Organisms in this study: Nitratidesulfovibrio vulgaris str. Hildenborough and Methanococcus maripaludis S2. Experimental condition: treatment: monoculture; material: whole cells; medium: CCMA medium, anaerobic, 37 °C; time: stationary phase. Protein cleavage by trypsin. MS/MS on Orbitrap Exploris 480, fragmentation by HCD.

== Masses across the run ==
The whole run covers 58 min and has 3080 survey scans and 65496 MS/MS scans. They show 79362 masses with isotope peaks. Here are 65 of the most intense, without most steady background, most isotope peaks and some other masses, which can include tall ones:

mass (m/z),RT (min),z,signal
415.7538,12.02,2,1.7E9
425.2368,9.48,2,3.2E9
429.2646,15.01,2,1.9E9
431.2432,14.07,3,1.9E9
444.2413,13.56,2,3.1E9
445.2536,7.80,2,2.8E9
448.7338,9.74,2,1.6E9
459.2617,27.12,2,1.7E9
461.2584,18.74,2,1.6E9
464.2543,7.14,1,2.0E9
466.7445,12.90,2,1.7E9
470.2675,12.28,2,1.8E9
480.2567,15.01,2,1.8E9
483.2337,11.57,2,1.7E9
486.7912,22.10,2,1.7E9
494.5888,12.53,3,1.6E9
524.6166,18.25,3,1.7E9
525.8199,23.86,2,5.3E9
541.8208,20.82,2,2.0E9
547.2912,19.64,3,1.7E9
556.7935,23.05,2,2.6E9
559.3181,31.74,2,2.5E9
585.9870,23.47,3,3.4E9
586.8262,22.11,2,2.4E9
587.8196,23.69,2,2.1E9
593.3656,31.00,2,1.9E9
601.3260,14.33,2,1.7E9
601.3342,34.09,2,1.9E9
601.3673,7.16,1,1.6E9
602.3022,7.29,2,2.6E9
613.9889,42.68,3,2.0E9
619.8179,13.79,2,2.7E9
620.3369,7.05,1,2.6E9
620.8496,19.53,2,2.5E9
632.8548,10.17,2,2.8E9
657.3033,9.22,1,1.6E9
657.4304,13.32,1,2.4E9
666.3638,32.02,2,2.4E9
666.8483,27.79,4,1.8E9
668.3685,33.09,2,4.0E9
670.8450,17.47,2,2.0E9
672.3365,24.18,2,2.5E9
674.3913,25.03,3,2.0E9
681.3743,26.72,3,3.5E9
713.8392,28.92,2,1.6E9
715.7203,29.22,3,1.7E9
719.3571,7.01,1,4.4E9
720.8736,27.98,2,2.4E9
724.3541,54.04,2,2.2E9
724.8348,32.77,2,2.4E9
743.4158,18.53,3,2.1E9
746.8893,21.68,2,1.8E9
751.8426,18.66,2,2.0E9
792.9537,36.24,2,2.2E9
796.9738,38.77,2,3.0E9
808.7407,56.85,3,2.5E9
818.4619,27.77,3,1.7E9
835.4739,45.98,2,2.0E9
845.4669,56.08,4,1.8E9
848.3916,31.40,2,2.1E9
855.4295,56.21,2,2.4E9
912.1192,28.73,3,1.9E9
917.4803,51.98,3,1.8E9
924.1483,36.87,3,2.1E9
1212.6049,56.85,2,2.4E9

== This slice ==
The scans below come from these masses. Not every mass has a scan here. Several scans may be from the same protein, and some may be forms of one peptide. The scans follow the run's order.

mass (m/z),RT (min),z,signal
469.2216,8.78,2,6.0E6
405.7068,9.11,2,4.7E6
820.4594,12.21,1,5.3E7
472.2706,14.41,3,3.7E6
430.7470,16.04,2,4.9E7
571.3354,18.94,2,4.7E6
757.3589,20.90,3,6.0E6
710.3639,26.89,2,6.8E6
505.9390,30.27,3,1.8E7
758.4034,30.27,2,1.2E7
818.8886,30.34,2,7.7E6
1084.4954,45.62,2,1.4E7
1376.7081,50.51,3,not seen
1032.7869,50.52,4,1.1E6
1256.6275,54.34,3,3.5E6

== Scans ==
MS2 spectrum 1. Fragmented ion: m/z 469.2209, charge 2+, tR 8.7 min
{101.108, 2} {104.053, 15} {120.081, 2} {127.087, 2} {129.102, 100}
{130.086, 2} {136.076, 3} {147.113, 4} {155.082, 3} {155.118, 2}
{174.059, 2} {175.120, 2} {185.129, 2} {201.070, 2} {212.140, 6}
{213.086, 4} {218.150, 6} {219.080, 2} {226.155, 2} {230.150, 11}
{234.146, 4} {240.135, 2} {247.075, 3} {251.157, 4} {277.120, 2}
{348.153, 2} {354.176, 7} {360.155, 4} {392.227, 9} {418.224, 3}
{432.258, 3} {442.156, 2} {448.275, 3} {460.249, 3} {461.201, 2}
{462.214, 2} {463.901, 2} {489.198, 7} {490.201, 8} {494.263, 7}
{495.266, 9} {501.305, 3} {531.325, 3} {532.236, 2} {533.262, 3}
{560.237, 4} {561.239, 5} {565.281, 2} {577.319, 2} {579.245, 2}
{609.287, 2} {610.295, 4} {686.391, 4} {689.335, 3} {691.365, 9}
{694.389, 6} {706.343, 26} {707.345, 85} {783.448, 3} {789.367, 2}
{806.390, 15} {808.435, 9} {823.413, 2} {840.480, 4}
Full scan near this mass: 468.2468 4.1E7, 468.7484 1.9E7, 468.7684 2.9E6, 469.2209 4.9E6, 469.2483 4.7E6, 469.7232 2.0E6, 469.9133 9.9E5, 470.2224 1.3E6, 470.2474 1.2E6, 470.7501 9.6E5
Peptide: MDNETISK
Confidence: 0.90
Alternative assignments: -
From: Anthranilate synthase component 1 (trpE, Q6LYI5)
Fragment assignments:
129.102 → y1-H2O
104.053 → immonium M
806.390 → y7
691.365 → y6
147.113 → y1
234.146 → y2
247.075 → b2
448.275 → y4
130.086 → y1-NH3
789.367 → y7-NH3
577.319 → y5
219.080 → a2
101.108 → immonium K

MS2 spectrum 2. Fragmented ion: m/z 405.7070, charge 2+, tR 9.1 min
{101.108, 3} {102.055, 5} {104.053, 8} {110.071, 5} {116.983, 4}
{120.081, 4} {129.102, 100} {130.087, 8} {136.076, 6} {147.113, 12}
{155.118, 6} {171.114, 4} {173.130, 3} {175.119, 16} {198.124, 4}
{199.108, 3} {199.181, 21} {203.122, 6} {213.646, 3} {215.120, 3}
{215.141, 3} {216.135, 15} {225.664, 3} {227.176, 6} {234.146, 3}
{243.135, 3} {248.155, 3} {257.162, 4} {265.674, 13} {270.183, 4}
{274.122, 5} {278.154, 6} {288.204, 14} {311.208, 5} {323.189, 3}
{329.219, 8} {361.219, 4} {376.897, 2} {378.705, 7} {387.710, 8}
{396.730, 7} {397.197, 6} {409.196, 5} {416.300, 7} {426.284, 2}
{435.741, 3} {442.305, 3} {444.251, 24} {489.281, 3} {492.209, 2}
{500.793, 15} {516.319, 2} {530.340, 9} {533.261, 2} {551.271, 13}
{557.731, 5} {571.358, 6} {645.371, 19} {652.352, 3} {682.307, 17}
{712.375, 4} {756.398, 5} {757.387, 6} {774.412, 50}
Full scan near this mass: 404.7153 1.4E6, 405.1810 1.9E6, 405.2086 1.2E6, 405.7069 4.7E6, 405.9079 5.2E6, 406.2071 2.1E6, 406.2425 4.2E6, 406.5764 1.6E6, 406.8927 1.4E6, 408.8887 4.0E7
Peptide: KMAAMMK
Confidence: 0.90
Alternative assignments: -
From: Anthranilate synthase component 1 (trpE, Q6LYI5)
Fragment assignments:
129.102 → y1-H2O
682.307 → y6
551.271 → y5
147.113 → y1
104.053 → immonium M
130.087 → y1-NH3
278.154 → y2
397.197 → precursor-NH3 2+
409.196 → y3
101.108 → a1
533.261 → b5
Probably co-isolated: SKIIEDNKIR (3+, m/z 405.91): y1 175.119, b2 216.135, y2 288.204, b3 329.219, y3 416.300, b4 442.305, y4 530.340, y5 645.371, y6 774.412

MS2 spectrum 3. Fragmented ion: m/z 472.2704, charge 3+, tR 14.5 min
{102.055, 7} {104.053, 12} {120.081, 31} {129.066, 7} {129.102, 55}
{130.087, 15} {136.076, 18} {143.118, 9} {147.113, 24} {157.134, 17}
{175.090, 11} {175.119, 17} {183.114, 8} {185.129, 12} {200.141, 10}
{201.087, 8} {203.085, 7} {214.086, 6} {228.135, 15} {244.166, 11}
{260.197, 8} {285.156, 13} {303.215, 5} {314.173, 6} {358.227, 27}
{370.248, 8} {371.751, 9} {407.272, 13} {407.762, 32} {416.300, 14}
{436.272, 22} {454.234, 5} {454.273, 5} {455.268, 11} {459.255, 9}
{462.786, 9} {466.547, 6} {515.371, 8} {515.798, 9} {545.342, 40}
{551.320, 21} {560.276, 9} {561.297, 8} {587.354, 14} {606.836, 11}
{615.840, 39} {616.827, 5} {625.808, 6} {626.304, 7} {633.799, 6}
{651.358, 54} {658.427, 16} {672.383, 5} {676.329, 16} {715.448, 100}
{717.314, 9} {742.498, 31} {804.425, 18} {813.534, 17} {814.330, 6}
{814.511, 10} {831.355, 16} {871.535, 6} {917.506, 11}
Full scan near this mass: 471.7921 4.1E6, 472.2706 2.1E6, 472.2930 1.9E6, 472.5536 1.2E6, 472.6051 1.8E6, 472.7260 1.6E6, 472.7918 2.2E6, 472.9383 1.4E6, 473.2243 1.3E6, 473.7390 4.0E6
Peptide: LAEALLKDEKER
Confidence: 0.99
Alternative assignments: -
From: Anthranilate synthase component 1 (trpE, Q6LYI5)
Fragment assignments:
651.358 → y11 2+
615.840 → y10 2+
551.320 → y9 2+
804.425 → y6
175.119 → y1
157.134 → a2
676.329 → y5
185.129 → b2
606.836 → y10-H2O 2+
917.506 → y7
515.798 → y8 2+
459.255 → y7 2+
561.297 → y4
102.055 → immonium E
314.173 → b3

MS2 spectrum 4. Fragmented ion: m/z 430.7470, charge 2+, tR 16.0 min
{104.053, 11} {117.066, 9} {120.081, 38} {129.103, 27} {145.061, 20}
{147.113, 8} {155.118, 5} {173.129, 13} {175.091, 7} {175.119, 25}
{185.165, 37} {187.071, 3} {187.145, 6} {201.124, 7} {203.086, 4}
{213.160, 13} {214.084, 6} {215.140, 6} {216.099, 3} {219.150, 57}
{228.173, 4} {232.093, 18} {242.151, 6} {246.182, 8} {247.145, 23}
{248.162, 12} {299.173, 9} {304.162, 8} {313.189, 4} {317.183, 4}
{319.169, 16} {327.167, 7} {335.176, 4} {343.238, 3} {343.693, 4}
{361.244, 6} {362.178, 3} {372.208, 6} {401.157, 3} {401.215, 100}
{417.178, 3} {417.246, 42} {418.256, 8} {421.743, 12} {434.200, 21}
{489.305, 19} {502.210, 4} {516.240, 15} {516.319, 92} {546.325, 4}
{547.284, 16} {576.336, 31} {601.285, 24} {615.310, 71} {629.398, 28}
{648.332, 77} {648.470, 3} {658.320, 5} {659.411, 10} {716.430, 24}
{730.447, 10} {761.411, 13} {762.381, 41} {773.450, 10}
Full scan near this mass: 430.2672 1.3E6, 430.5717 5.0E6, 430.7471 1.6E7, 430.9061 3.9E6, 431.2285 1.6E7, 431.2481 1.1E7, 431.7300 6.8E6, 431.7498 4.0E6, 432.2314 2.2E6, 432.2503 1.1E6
Peptide: SGSIVLER
Confidence: 0.99
Alternative assignments: -
From: Anthranilate synthase component 1 (trpE, Q6LYI5)
Fragment assignments:
516.319 → y4
417.246 → y3
629.398 → y5
175.119 → y1
716.430 → y6
145.061 → b2
232.093 → b3
421.743 → precursor-H2O 2+
773.450 → y7
117.066 → a2
304.162 → y2
327.167 → b4-H2O
214.084 → b3-H2O
Probably co-isolated: VKEEDISGALTK (3+, m/z 430.57): y1 147.113, b2 228.173, y2 248.162, y3 361.244, y5 489.305, y6 576.336, b5 601.285

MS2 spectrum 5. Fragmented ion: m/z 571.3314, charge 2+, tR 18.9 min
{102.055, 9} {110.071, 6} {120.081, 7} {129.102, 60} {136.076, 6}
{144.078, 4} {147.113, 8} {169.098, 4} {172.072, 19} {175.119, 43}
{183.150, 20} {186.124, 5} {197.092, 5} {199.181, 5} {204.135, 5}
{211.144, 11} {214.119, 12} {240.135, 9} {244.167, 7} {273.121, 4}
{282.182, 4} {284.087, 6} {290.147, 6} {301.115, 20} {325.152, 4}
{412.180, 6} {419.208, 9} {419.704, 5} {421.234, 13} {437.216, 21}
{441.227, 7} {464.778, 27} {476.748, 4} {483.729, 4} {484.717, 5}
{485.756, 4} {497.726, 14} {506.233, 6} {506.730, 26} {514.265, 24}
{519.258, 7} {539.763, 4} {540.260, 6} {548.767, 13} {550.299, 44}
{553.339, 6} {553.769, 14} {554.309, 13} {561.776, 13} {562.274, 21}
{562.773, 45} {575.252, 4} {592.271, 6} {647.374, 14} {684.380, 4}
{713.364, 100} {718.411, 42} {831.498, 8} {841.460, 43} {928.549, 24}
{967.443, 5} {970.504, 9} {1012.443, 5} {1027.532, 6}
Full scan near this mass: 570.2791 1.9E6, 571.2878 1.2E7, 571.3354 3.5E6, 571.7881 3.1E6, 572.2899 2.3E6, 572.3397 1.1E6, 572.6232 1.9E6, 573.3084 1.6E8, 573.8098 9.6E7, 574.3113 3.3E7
Peptide: VNPIAGTTAIGK
Confidence: 0.99
Alternative assignments: -
From: Anthranilate synthase component 1 (trpE, Q6LYI5)
Fragment assignments:
129.102 → y1-H2O
718.411 → y8
464.778 → y10 2+
928.549 → y10
647.374 → y7
214.119 → b2
831.498 → y9
147.113 → y1
186.124 → a2
197.092 → b2-NH3
204.135 → y2
Probably co-isolated: NGEKYLFDR (2+, m/z 571.29): b2 172.072, y1 175.119, y2 290.147, b3 301.115, y3 437.216, y4 550.299, b5 592.271, y5 713.364, y6 841.460, y7 970.504

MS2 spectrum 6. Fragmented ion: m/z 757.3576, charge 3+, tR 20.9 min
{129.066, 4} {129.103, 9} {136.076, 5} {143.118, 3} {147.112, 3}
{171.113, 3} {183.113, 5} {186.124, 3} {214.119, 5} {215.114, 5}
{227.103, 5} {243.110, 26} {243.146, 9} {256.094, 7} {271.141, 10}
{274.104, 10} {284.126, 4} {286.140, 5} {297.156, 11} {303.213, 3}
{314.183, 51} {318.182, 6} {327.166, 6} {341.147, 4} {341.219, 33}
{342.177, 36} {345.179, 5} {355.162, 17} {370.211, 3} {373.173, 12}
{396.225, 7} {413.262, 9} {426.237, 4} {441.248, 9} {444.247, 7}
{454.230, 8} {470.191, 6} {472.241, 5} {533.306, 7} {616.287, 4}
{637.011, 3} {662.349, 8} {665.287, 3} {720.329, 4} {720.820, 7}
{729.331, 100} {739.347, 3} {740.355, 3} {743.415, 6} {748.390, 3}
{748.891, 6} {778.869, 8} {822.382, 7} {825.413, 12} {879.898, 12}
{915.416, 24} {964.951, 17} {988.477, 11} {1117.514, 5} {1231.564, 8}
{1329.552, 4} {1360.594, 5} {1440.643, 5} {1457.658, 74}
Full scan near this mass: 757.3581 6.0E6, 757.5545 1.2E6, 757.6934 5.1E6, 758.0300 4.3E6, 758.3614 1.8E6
Peptide: AGGGVVADSVPENEYYETERK
Confidence: 0.99
Alternative assignments: -
From: Anthranilate synthase component 1 (trpE, Q6LYI5)
Fragment assignments:
729.331 → y11 2+
1457.658 → y11
314.183 → a5
342.177 → b5
243.110 → b4
915.416 → y15 2+
964.951 → y16 2+
373.173 → VADS internal
825.413 → y6
879.898 → y14 2+
988.477 → y7
274.104 → ADS internal
271.141 → GGGV internal
441.248 → b6
129.103 → y1-H2O
778.869 → y12 2+
1231.564 → y9
662.349 → y5
822.382 → y13 2+
720.820 → y11-NH3 2+
533.306 → y4
256.094 → ADS-H2O internal
470.191 → PENE internal
1117.514 → y8
215.114 → a4
227.103 → PE internal
214.119 → GGV internal
136.076 → immonium Y
1360.594 → y10
286.140 → VAD internal
1440.643 → y11-NH3
720.329 → y11-H2O 2+
129.066 → b2
616.287 → y9 2+
341.147 → PEN internal
303.213 → y2
171.113 → VA internal
143.118 → VA-CO internal
147.112 → y1

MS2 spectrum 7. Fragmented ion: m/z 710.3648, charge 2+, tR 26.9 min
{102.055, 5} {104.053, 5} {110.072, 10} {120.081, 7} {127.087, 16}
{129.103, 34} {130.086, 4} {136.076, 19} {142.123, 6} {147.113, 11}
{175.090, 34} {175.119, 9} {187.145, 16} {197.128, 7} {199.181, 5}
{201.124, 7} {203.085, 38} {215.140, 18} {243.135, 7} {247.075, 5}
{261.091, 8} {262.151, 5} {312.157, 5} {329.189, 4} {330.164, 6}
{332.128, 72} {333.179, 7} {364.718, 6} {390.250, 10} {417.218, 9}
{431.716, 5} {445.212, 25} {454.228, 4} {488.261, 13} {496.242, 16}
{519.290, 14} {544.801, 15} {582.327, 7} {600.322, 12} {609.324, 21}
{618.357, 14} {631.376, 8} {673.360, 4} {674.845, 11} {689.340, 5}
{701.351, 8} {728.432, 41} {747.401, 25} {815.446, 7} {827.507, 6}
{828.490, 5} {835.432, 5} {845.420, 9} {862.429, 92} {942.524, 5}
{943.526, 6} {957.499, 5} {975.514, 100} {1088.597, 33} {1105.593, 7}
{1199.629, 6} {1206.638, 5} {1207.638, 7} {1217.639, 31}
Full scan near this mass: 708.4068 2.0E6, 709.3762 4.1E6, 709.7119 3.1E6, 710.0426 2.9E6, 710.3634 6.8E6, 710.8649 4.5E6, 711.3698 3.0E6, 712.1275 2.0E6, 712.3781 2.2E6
Peptide: AMEIIDEVEKSR
Confidence: 0.99
Alternative assignments: -
From: Anthranilate synthase component 1 (trpE, Q6LYI5)
Fragment assignments:
975.514 → y8
862.429 → y7
332.128 → b3
203.085 → b2
175.090 → a2
1088.597 → y9
1217.639 → y10
747.401 → y6
445.212 → b4
609.324 → y10 2+
544.801 → y9 2+
618.357 → y5
519.290 → y4
488.261 → y8 2+
600.322 → y10-H2O 2+
674.845 → y11 2+
390.250 → y3
175.119 → y1
417.218 → a4
261.091 → ME internal
701.351 → precursor-H2O 2+
243.135 → EI internal
1199.629 → y10-H2O
102.055 → immonium E
104.053 → immonium M
262.151 → y2
431.716 → y7 2+
957.499 → y8-H2O
Probably co-isolated: ITDLSYNLTYDVPPSTAKK (3+, m/z 709.38): y1 147.113, b2 215.140, b3 330.164, y6 631.376, y7 728.432, y9 942.524, y10 1105.593, y11 1206.638

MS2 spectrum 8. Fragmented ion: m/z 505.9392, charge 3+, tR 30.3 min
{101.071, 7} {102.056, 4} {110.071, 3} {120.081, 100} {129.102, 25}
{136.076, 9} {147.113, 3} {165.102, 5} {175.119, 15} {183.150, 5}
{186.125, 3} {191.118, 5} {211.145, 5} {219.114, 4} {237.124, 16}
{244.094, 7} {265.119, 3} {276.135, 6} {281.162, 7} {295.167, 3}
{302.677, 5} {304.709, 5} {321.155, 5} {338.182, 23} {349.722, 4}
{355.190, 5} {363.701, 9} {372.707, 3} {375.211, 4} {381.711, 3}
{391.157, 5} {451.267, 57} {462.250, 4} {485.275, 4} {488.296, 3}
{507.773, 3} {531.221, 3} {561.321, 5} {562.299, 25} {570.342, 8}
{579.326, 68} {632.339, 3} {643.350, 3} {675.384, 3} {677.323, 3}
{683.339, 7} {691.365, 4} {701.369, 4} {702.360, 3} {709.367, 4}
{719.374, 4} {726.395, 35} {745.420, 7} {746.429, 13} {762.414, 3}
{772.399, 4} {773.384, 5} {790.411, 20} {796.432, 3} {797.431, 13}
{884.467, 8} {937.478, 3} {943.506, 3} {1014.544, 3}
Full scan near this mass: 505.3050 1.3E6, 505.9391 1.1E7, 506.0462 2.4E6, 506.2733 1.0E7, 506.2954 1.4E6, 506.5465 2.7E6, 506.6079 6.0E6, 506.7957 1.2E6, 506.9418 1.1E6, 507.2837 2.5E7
Peptide: LKNEFSAFQLYR
Confidence: 0.95
Alternative assignments: -
From: Anthranilate synthase component 1 (trpE, Q6LYI5)
Fragment assignments:
120.081 → immonium F
579.326 → y4
451.267 → y3
726.395 → y5
562.299 → y4-NH3
338.182 → y2
790.411 → b7
175.119 → y1
797.431 → y6
136.076 → immonium Y
363.701 → y5 2+
884.467 → y7
244.094 → NE internal
101.071 → immonium Q
276.135 → FQ internal
321.155 → y2-NH3
355.190 → y5-NH3 2+
191.118 → AF-CO internal
773.384 → b7-NH3
709.367 → y5-NH3
772.399 → b7-H2O
719.374 → b6
701.369 → b6-H2O
219.114 → AF internal
485.275 → b4
102.056 → immonium E
632.339 → b5
937.478 → b8
762.414 → a7

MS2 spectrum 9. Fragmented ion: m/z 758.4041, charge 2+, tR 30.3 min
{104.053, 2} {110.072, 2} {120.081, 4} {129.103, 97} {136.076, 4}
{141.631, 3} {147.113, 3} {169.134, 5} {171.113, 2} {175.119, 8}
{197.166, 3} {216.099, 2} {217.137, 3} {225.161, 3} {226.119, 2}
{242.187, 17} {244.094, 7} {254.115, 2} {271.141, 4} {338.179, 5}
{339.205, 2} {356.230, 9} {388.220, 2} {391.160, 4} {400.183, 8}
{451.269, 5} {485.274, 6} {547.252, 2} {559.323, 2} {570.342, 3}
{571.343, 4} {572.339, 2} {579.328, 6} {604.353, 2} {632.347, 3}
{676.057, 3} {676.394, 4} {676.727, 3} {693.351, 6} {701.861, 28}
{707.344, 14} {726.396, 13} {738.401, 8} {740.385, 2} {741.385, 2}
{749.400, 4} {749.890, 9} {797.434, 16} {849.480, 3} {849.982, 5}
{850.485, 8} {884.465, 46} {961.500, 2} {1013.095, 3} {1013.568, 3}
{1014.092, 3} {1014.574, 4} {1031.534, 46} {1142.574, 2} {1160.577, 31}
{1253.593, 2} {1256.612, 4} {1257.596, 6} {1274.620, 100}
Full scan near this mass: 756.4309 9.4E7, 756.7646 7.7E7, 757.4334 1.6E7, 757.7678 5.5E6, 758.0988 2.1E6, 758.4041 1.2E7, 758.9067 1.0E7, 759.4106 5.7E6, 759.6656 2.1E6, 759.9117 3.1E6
The same neutral mass as scan 8, in a different charge state and at about the same time. Recurring here: that scan's b5, y1, y2, y3, y4, y5, y6 and y7.
Peptide: LKNEFSAFQLYR
Confidence: 0.99
Alternative assignments: -
From: Anthranilate synthase component 1 (trpE, Q6LYI5)
Fragment assignments:
1274.620 → y10
1031.534 → y8
884.465 → y7
1160.577 → y9
701.861 → y11 2+
242.187 → b2
797.434 → y6
726.396 → y5
749.890 → precursor-NH3 2+
356.230 → b3
175.119 → y1
244.094 → NE internal
579.328 → y4
693.351 → y11-NH3 2+
485.274 → b4
1257.596 → y10-NH3
338.179 → y2
451.269 → y3
391.160 → NEF internal
120.081 → immonium F
1256.612 → y10-H2O
749.400 → precursor-H2O 2+
136.076 → immonium Y
225.161 → b2-NH3
632.347 → b5
1142.574 → y9-H2O
216.099 → NE-CO internal
339.205 → b3-NH3

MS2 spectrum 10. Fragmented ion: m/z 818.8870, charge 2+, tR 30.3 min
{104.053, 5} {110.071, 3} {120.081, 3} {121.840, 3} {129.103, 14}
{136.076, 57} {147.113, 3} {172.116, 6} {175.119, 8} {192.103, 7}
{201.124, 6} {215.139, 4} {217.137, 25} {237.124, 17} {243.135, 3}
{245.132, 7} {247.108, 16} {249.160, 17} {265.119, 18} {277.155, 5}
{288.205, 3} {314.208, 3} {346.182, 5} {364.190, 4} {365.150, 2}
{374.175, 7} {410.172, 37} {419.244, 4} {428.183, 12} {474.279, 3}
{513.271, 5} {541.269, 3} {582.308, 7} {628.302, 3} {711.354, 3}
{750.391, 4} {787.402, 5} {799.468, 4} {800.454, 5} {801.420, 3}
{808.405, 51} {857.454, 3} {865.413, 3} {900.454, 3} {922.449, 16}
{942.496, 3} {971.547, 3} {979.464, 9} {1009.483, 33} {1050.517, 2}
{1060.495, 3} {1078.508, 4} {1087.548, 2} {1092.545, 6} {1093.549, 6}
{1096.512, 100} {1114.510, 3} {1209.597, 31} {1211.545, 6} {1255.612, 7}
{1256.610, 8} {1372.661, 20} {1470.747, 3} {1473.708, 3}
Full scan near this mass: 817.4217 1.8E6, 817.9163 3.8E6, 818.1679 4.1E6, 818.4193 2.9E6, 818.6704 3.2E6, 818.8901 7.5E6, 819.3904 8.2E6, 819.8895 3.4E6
Peptide: YTYISSNPEYMLR
Confidence: 0.99
Alternative assignments: -
From: Anthranilate synthase component 1 (trpE, Q6LYI5)
Fragment assignments:
1096.512 → y9
136.076 → immonium Y
808.405 → y6
410.172 → b3-H2O
1009.483 → y8
1209.597 → y10
1372.661 → y11
265.119 → b2
249.160 → YI-CO internal
237.124 → a2
922.449 → y7
247.108 → b2-H2O
428.183 → b3
175.119 → y1
582.308 → y4
201.124 → IS internal
277.155 → YI internal
104.053 → immonium M
513.271 → a4
419.244 → y3
1078.508 → y9-H2O
364.190 → YIS internal
628.302 → b5
711.354 → y5
1473.708 → y12
288.205 → y2
541.269 → b4
Probably co-isolated: MIEIVDARKEPSTPTMTIYLNDEFKGNR (4+, m/z 817.92): b2 245.132, y3 346.182, b3 374.175, y4 474.279, y6 750.391, y7 865.413, y8 979.464, y9 1092.545, y10 1255.612

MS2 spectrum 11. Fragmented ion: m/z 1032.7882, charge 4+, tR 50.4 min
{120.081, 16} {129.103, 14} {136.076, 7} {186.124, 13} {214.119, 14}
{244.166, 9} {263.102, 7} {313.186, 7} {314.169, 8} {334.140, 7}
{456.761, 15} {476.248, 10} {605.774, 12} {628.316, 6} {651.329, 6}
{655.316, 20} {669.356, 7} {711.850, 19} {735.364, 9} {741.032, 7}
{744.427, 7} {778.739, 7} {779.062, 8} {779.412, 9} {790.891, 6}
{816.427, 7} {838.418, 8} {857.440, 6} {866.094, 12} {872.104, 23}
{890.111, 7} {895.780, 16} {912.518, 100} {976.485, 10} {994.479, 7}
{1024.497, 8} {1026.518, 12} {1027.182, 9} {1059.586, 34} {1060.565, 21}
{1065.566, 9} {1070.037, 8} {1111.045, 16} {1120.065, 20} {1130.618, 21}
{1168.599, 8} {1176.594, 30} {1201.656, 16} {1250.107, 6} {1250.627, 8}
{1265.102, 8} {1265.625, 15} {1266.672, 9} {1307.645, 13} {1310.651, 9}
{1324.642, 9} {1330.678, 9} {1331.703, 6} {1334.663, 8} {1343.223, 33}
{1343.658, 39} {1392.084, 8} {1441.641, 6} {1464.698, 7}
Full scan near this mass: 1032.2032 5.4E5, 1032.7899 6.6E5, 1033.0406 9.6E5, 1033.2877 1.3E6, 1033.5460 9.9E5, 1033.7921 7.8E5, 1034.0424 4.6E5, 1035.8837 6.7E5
Peptide: YSHVQHIESEVLGTLKDNSTIFDAIEAAFPAGTLTGAPK
Confidence: 0.90
Alternative assignments: -
From: Anthranilate synthase component 1 (trpE, Q6LYI5)
Fragment assignments:
912.518 → y10
1059.586 → y11
1176.594 → b21 2+
872.104 → b23 3+
1130.618 → y12
655.316 → b11 2+
1120.065 → b20 2+
711.850 → b12 2+
895.780 → b24 3+
1201.656 → y13
1111.045 → b20-H2O 2+
120.081 → immonium F
456.761 → y10 2+
129.103 → y1-H2O
1307.645 → b23 2+
605.774 → b10 2+
976.485 → b26 3+
244.166 → y2
838.418 → b15-H2O 2+
314.169 → AIE internal
1334.663 → b24-NH3 2+
744.427 → y8
994.479 → b8
334.140 → FDA internal
263.102 → FD internal
136.076 → immonium Y
790.891 → b14 2+

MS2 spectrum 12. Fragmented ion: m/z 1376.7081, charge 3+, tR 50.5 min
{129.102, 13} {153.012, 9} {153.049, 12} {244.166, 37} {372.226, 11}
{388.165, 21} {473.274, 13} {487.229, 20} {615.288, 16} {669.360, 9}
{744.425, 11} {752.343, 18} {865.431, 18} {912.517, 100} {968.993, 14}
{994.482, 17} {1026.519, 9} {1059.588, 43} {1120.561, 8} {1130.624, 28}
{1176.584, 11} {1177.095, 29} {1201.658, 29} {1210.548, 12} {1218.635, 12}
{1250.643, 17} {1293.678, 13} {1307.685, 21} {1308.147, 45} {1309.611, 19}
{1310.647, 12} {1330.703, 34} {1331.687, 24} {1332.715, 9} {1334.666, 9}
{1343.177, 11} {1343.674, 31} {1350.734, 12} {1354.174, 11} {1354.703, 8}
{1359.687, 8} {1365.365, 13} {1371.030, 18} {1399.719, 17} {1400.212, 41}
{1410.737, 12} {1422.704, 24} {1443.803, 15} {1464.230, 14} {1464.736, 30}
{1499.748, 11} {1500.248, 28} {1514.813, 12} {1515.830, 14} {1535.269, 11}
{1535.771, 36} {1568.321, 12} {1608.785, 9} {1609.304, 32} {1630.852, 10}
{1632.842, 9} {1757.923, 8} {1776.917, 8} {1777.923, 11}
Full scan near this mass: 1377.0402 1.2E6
The same neutral mass as scan 11, in a different charge state and at about the same time. The peaks in common include that scan's b8, b21 2+, y2, y8, y10, y11, y12 and y13.
Peptide: YSHVQHIESEVLGTLKDNSTIFDAIEAAFPAGTLTGAPK
Confidence: 0.99
Alternative assignments: -
From: Anthranilate synthase component 1 (trpE, Q6LYI5)
Fragment assignments:
912.517 → y10
1059.588 → y11
1400.212 → b25 2+ M+1
244.166 → y2
1535.771 → b28 2+ M+1
1330.703 → y14
1343.674 → b24 2+ M+1
1464.736 → b26 2+ M+1
1177.095 → b21 2+ M+1
1201.658 → y13
1130.624 → y12
1500.248 → b27 2+ M+1
1422.704 → b12
388.165 → b3
487.229 → b4
1309.611 → b11
1371.030 → precursor-NH3 3+
865.431 → b7
752.343 → b6
994.482 → b8
1399.719 → b25 2+
615.288 → b5
1443.803 → y15
968.993 → b17 2+
1464.230 → b26 2+
473.274 → y5
129.102 → y1-H2O
1514.813 → y16
1210.548 → b10
1499.748 → b27 2+
372.226 → y4
1343.177 → b24 2+
744.425 → y8
1777.923 → y18 M+1
1176.584 → b21 2+
1535.269 → b28 2+
1608.785 → b29 2+
1334.666 → b24-NH3 2+
1776.917 → y18

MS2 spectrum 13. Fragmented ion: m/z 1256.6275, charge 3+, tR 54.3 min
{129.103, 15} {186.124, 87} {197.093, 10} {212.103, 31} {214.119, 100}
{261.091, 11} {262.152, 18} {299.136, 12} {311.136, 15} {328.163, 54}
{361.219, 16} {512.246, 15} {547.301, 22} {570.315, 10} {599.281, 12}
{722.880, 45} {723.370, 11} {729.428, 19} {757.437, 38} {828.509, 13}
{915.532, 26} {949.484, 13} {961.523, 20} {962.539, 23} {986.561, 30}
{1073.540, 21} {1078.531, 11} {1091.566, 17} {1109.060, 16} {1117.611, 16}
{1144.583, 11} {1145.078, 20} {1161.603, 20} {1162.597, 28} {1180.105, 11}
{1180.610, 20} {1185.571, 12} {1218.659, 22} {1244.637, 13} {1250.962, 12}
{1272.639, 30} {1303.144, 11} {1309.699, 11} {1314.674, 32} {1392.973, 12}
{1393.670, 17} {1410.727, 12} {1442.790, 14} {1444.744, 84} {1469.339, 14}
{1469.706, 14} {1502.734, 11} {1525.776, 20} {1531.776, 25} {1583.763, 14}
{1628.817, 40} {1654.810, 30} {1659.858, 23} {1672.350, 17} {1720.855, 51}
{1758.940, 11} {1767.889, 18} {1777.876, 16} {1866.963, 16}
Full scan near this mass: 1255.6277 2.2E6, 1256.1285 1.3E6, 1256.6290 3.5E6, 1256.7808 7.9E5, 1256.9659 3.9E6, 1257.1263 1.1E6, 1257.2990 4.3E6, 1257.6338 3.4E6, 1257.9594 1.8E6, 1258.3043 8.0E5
Peptide: NVNPSPYMFLLEFDKDVVGASPETMASVQNNILK
Confidence: 0.90
Alternative assignments: -
From: Anthranilate synthase component 1 (trpE, Q6LYI5)
Fragment assignments:
214.119 → b2
186.124 → a2
1444.744 → y13
328.163 → b3
1720.855 → y31 2+
722.880 → y13 2+
1628.817 → y29 2+
212.103 → NP internal
986.561 → y9
915.532 → y8
1531.776 → y14
1659.858 → y16
1218.659 → y11
729.428 → y6
1672.350 → y30 2+
1117.611 → y10
1777.876 → y32 2+
512.246 → b5
129.103 → y1-H2O
311.136 → b3-NH3
828.509 → y7
1250.962 → precursor-NH3 3+
299.136 → NPS internal
1303.144 → y24 2+
1758.940 → y17
197.093 → b2-NH3
Probably co-isolated: MELNGVVIEDTFAEGFPIWVSR (2+, m/z 1255.13): b2 261.091, y2 262.152, y3 361.219, y4 547.301, y6 757.437, y8 961.523, y10 1161.603

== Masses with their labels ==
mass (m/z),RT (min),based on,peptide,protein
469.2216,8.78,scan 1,MDNETISK,trpE
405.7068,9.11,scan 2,KMAAMMK,trpE
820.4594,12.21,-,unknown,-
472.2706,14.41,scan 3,LAEALLKDEKER,trpE
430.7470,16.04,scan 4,SGSIVLER,trpE
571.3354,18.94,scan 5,VNPIAGTTAIGK,trpE
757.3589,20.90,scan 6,AGGGVVADSVPENEYYETERK,trpE
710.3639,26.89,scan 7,AMEIIDEVEKSR,trpE
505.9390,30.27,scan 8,LKNEFSAFQLYR,trpE
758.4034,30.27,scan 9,LKNEFSAFQLYR,trpE
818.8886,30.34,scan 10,YTYISSNPEYMLR,trpE
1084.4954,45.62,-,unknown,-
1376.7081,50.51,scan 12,YSHVQHIESEVLGTLKDNSTIFDAIEAAFPAGTLTGAPK,trpE
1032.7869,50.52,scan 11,YSHVQHIESEVLGTLKDNSTIFDAIEAAFPAGTLTGAPK,trpE
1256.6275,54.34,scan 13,NVNPSPYMFLLEFDKDVVGASPETMASVQNNILK,trpE

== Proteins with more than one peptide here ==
- Scans 1, 2, 3, 4, 5, 6, 7, 8, 9, 10, 11, 12 and 13: 11 peptides of Anthranilate synthase component 1 (trpE, Q6LYI5). These scans cover residues 38-50, 57-64, 201-212, 216-261, 269-280, 300-307, 314-352, 355-366 and 402-428 of its 439 residues.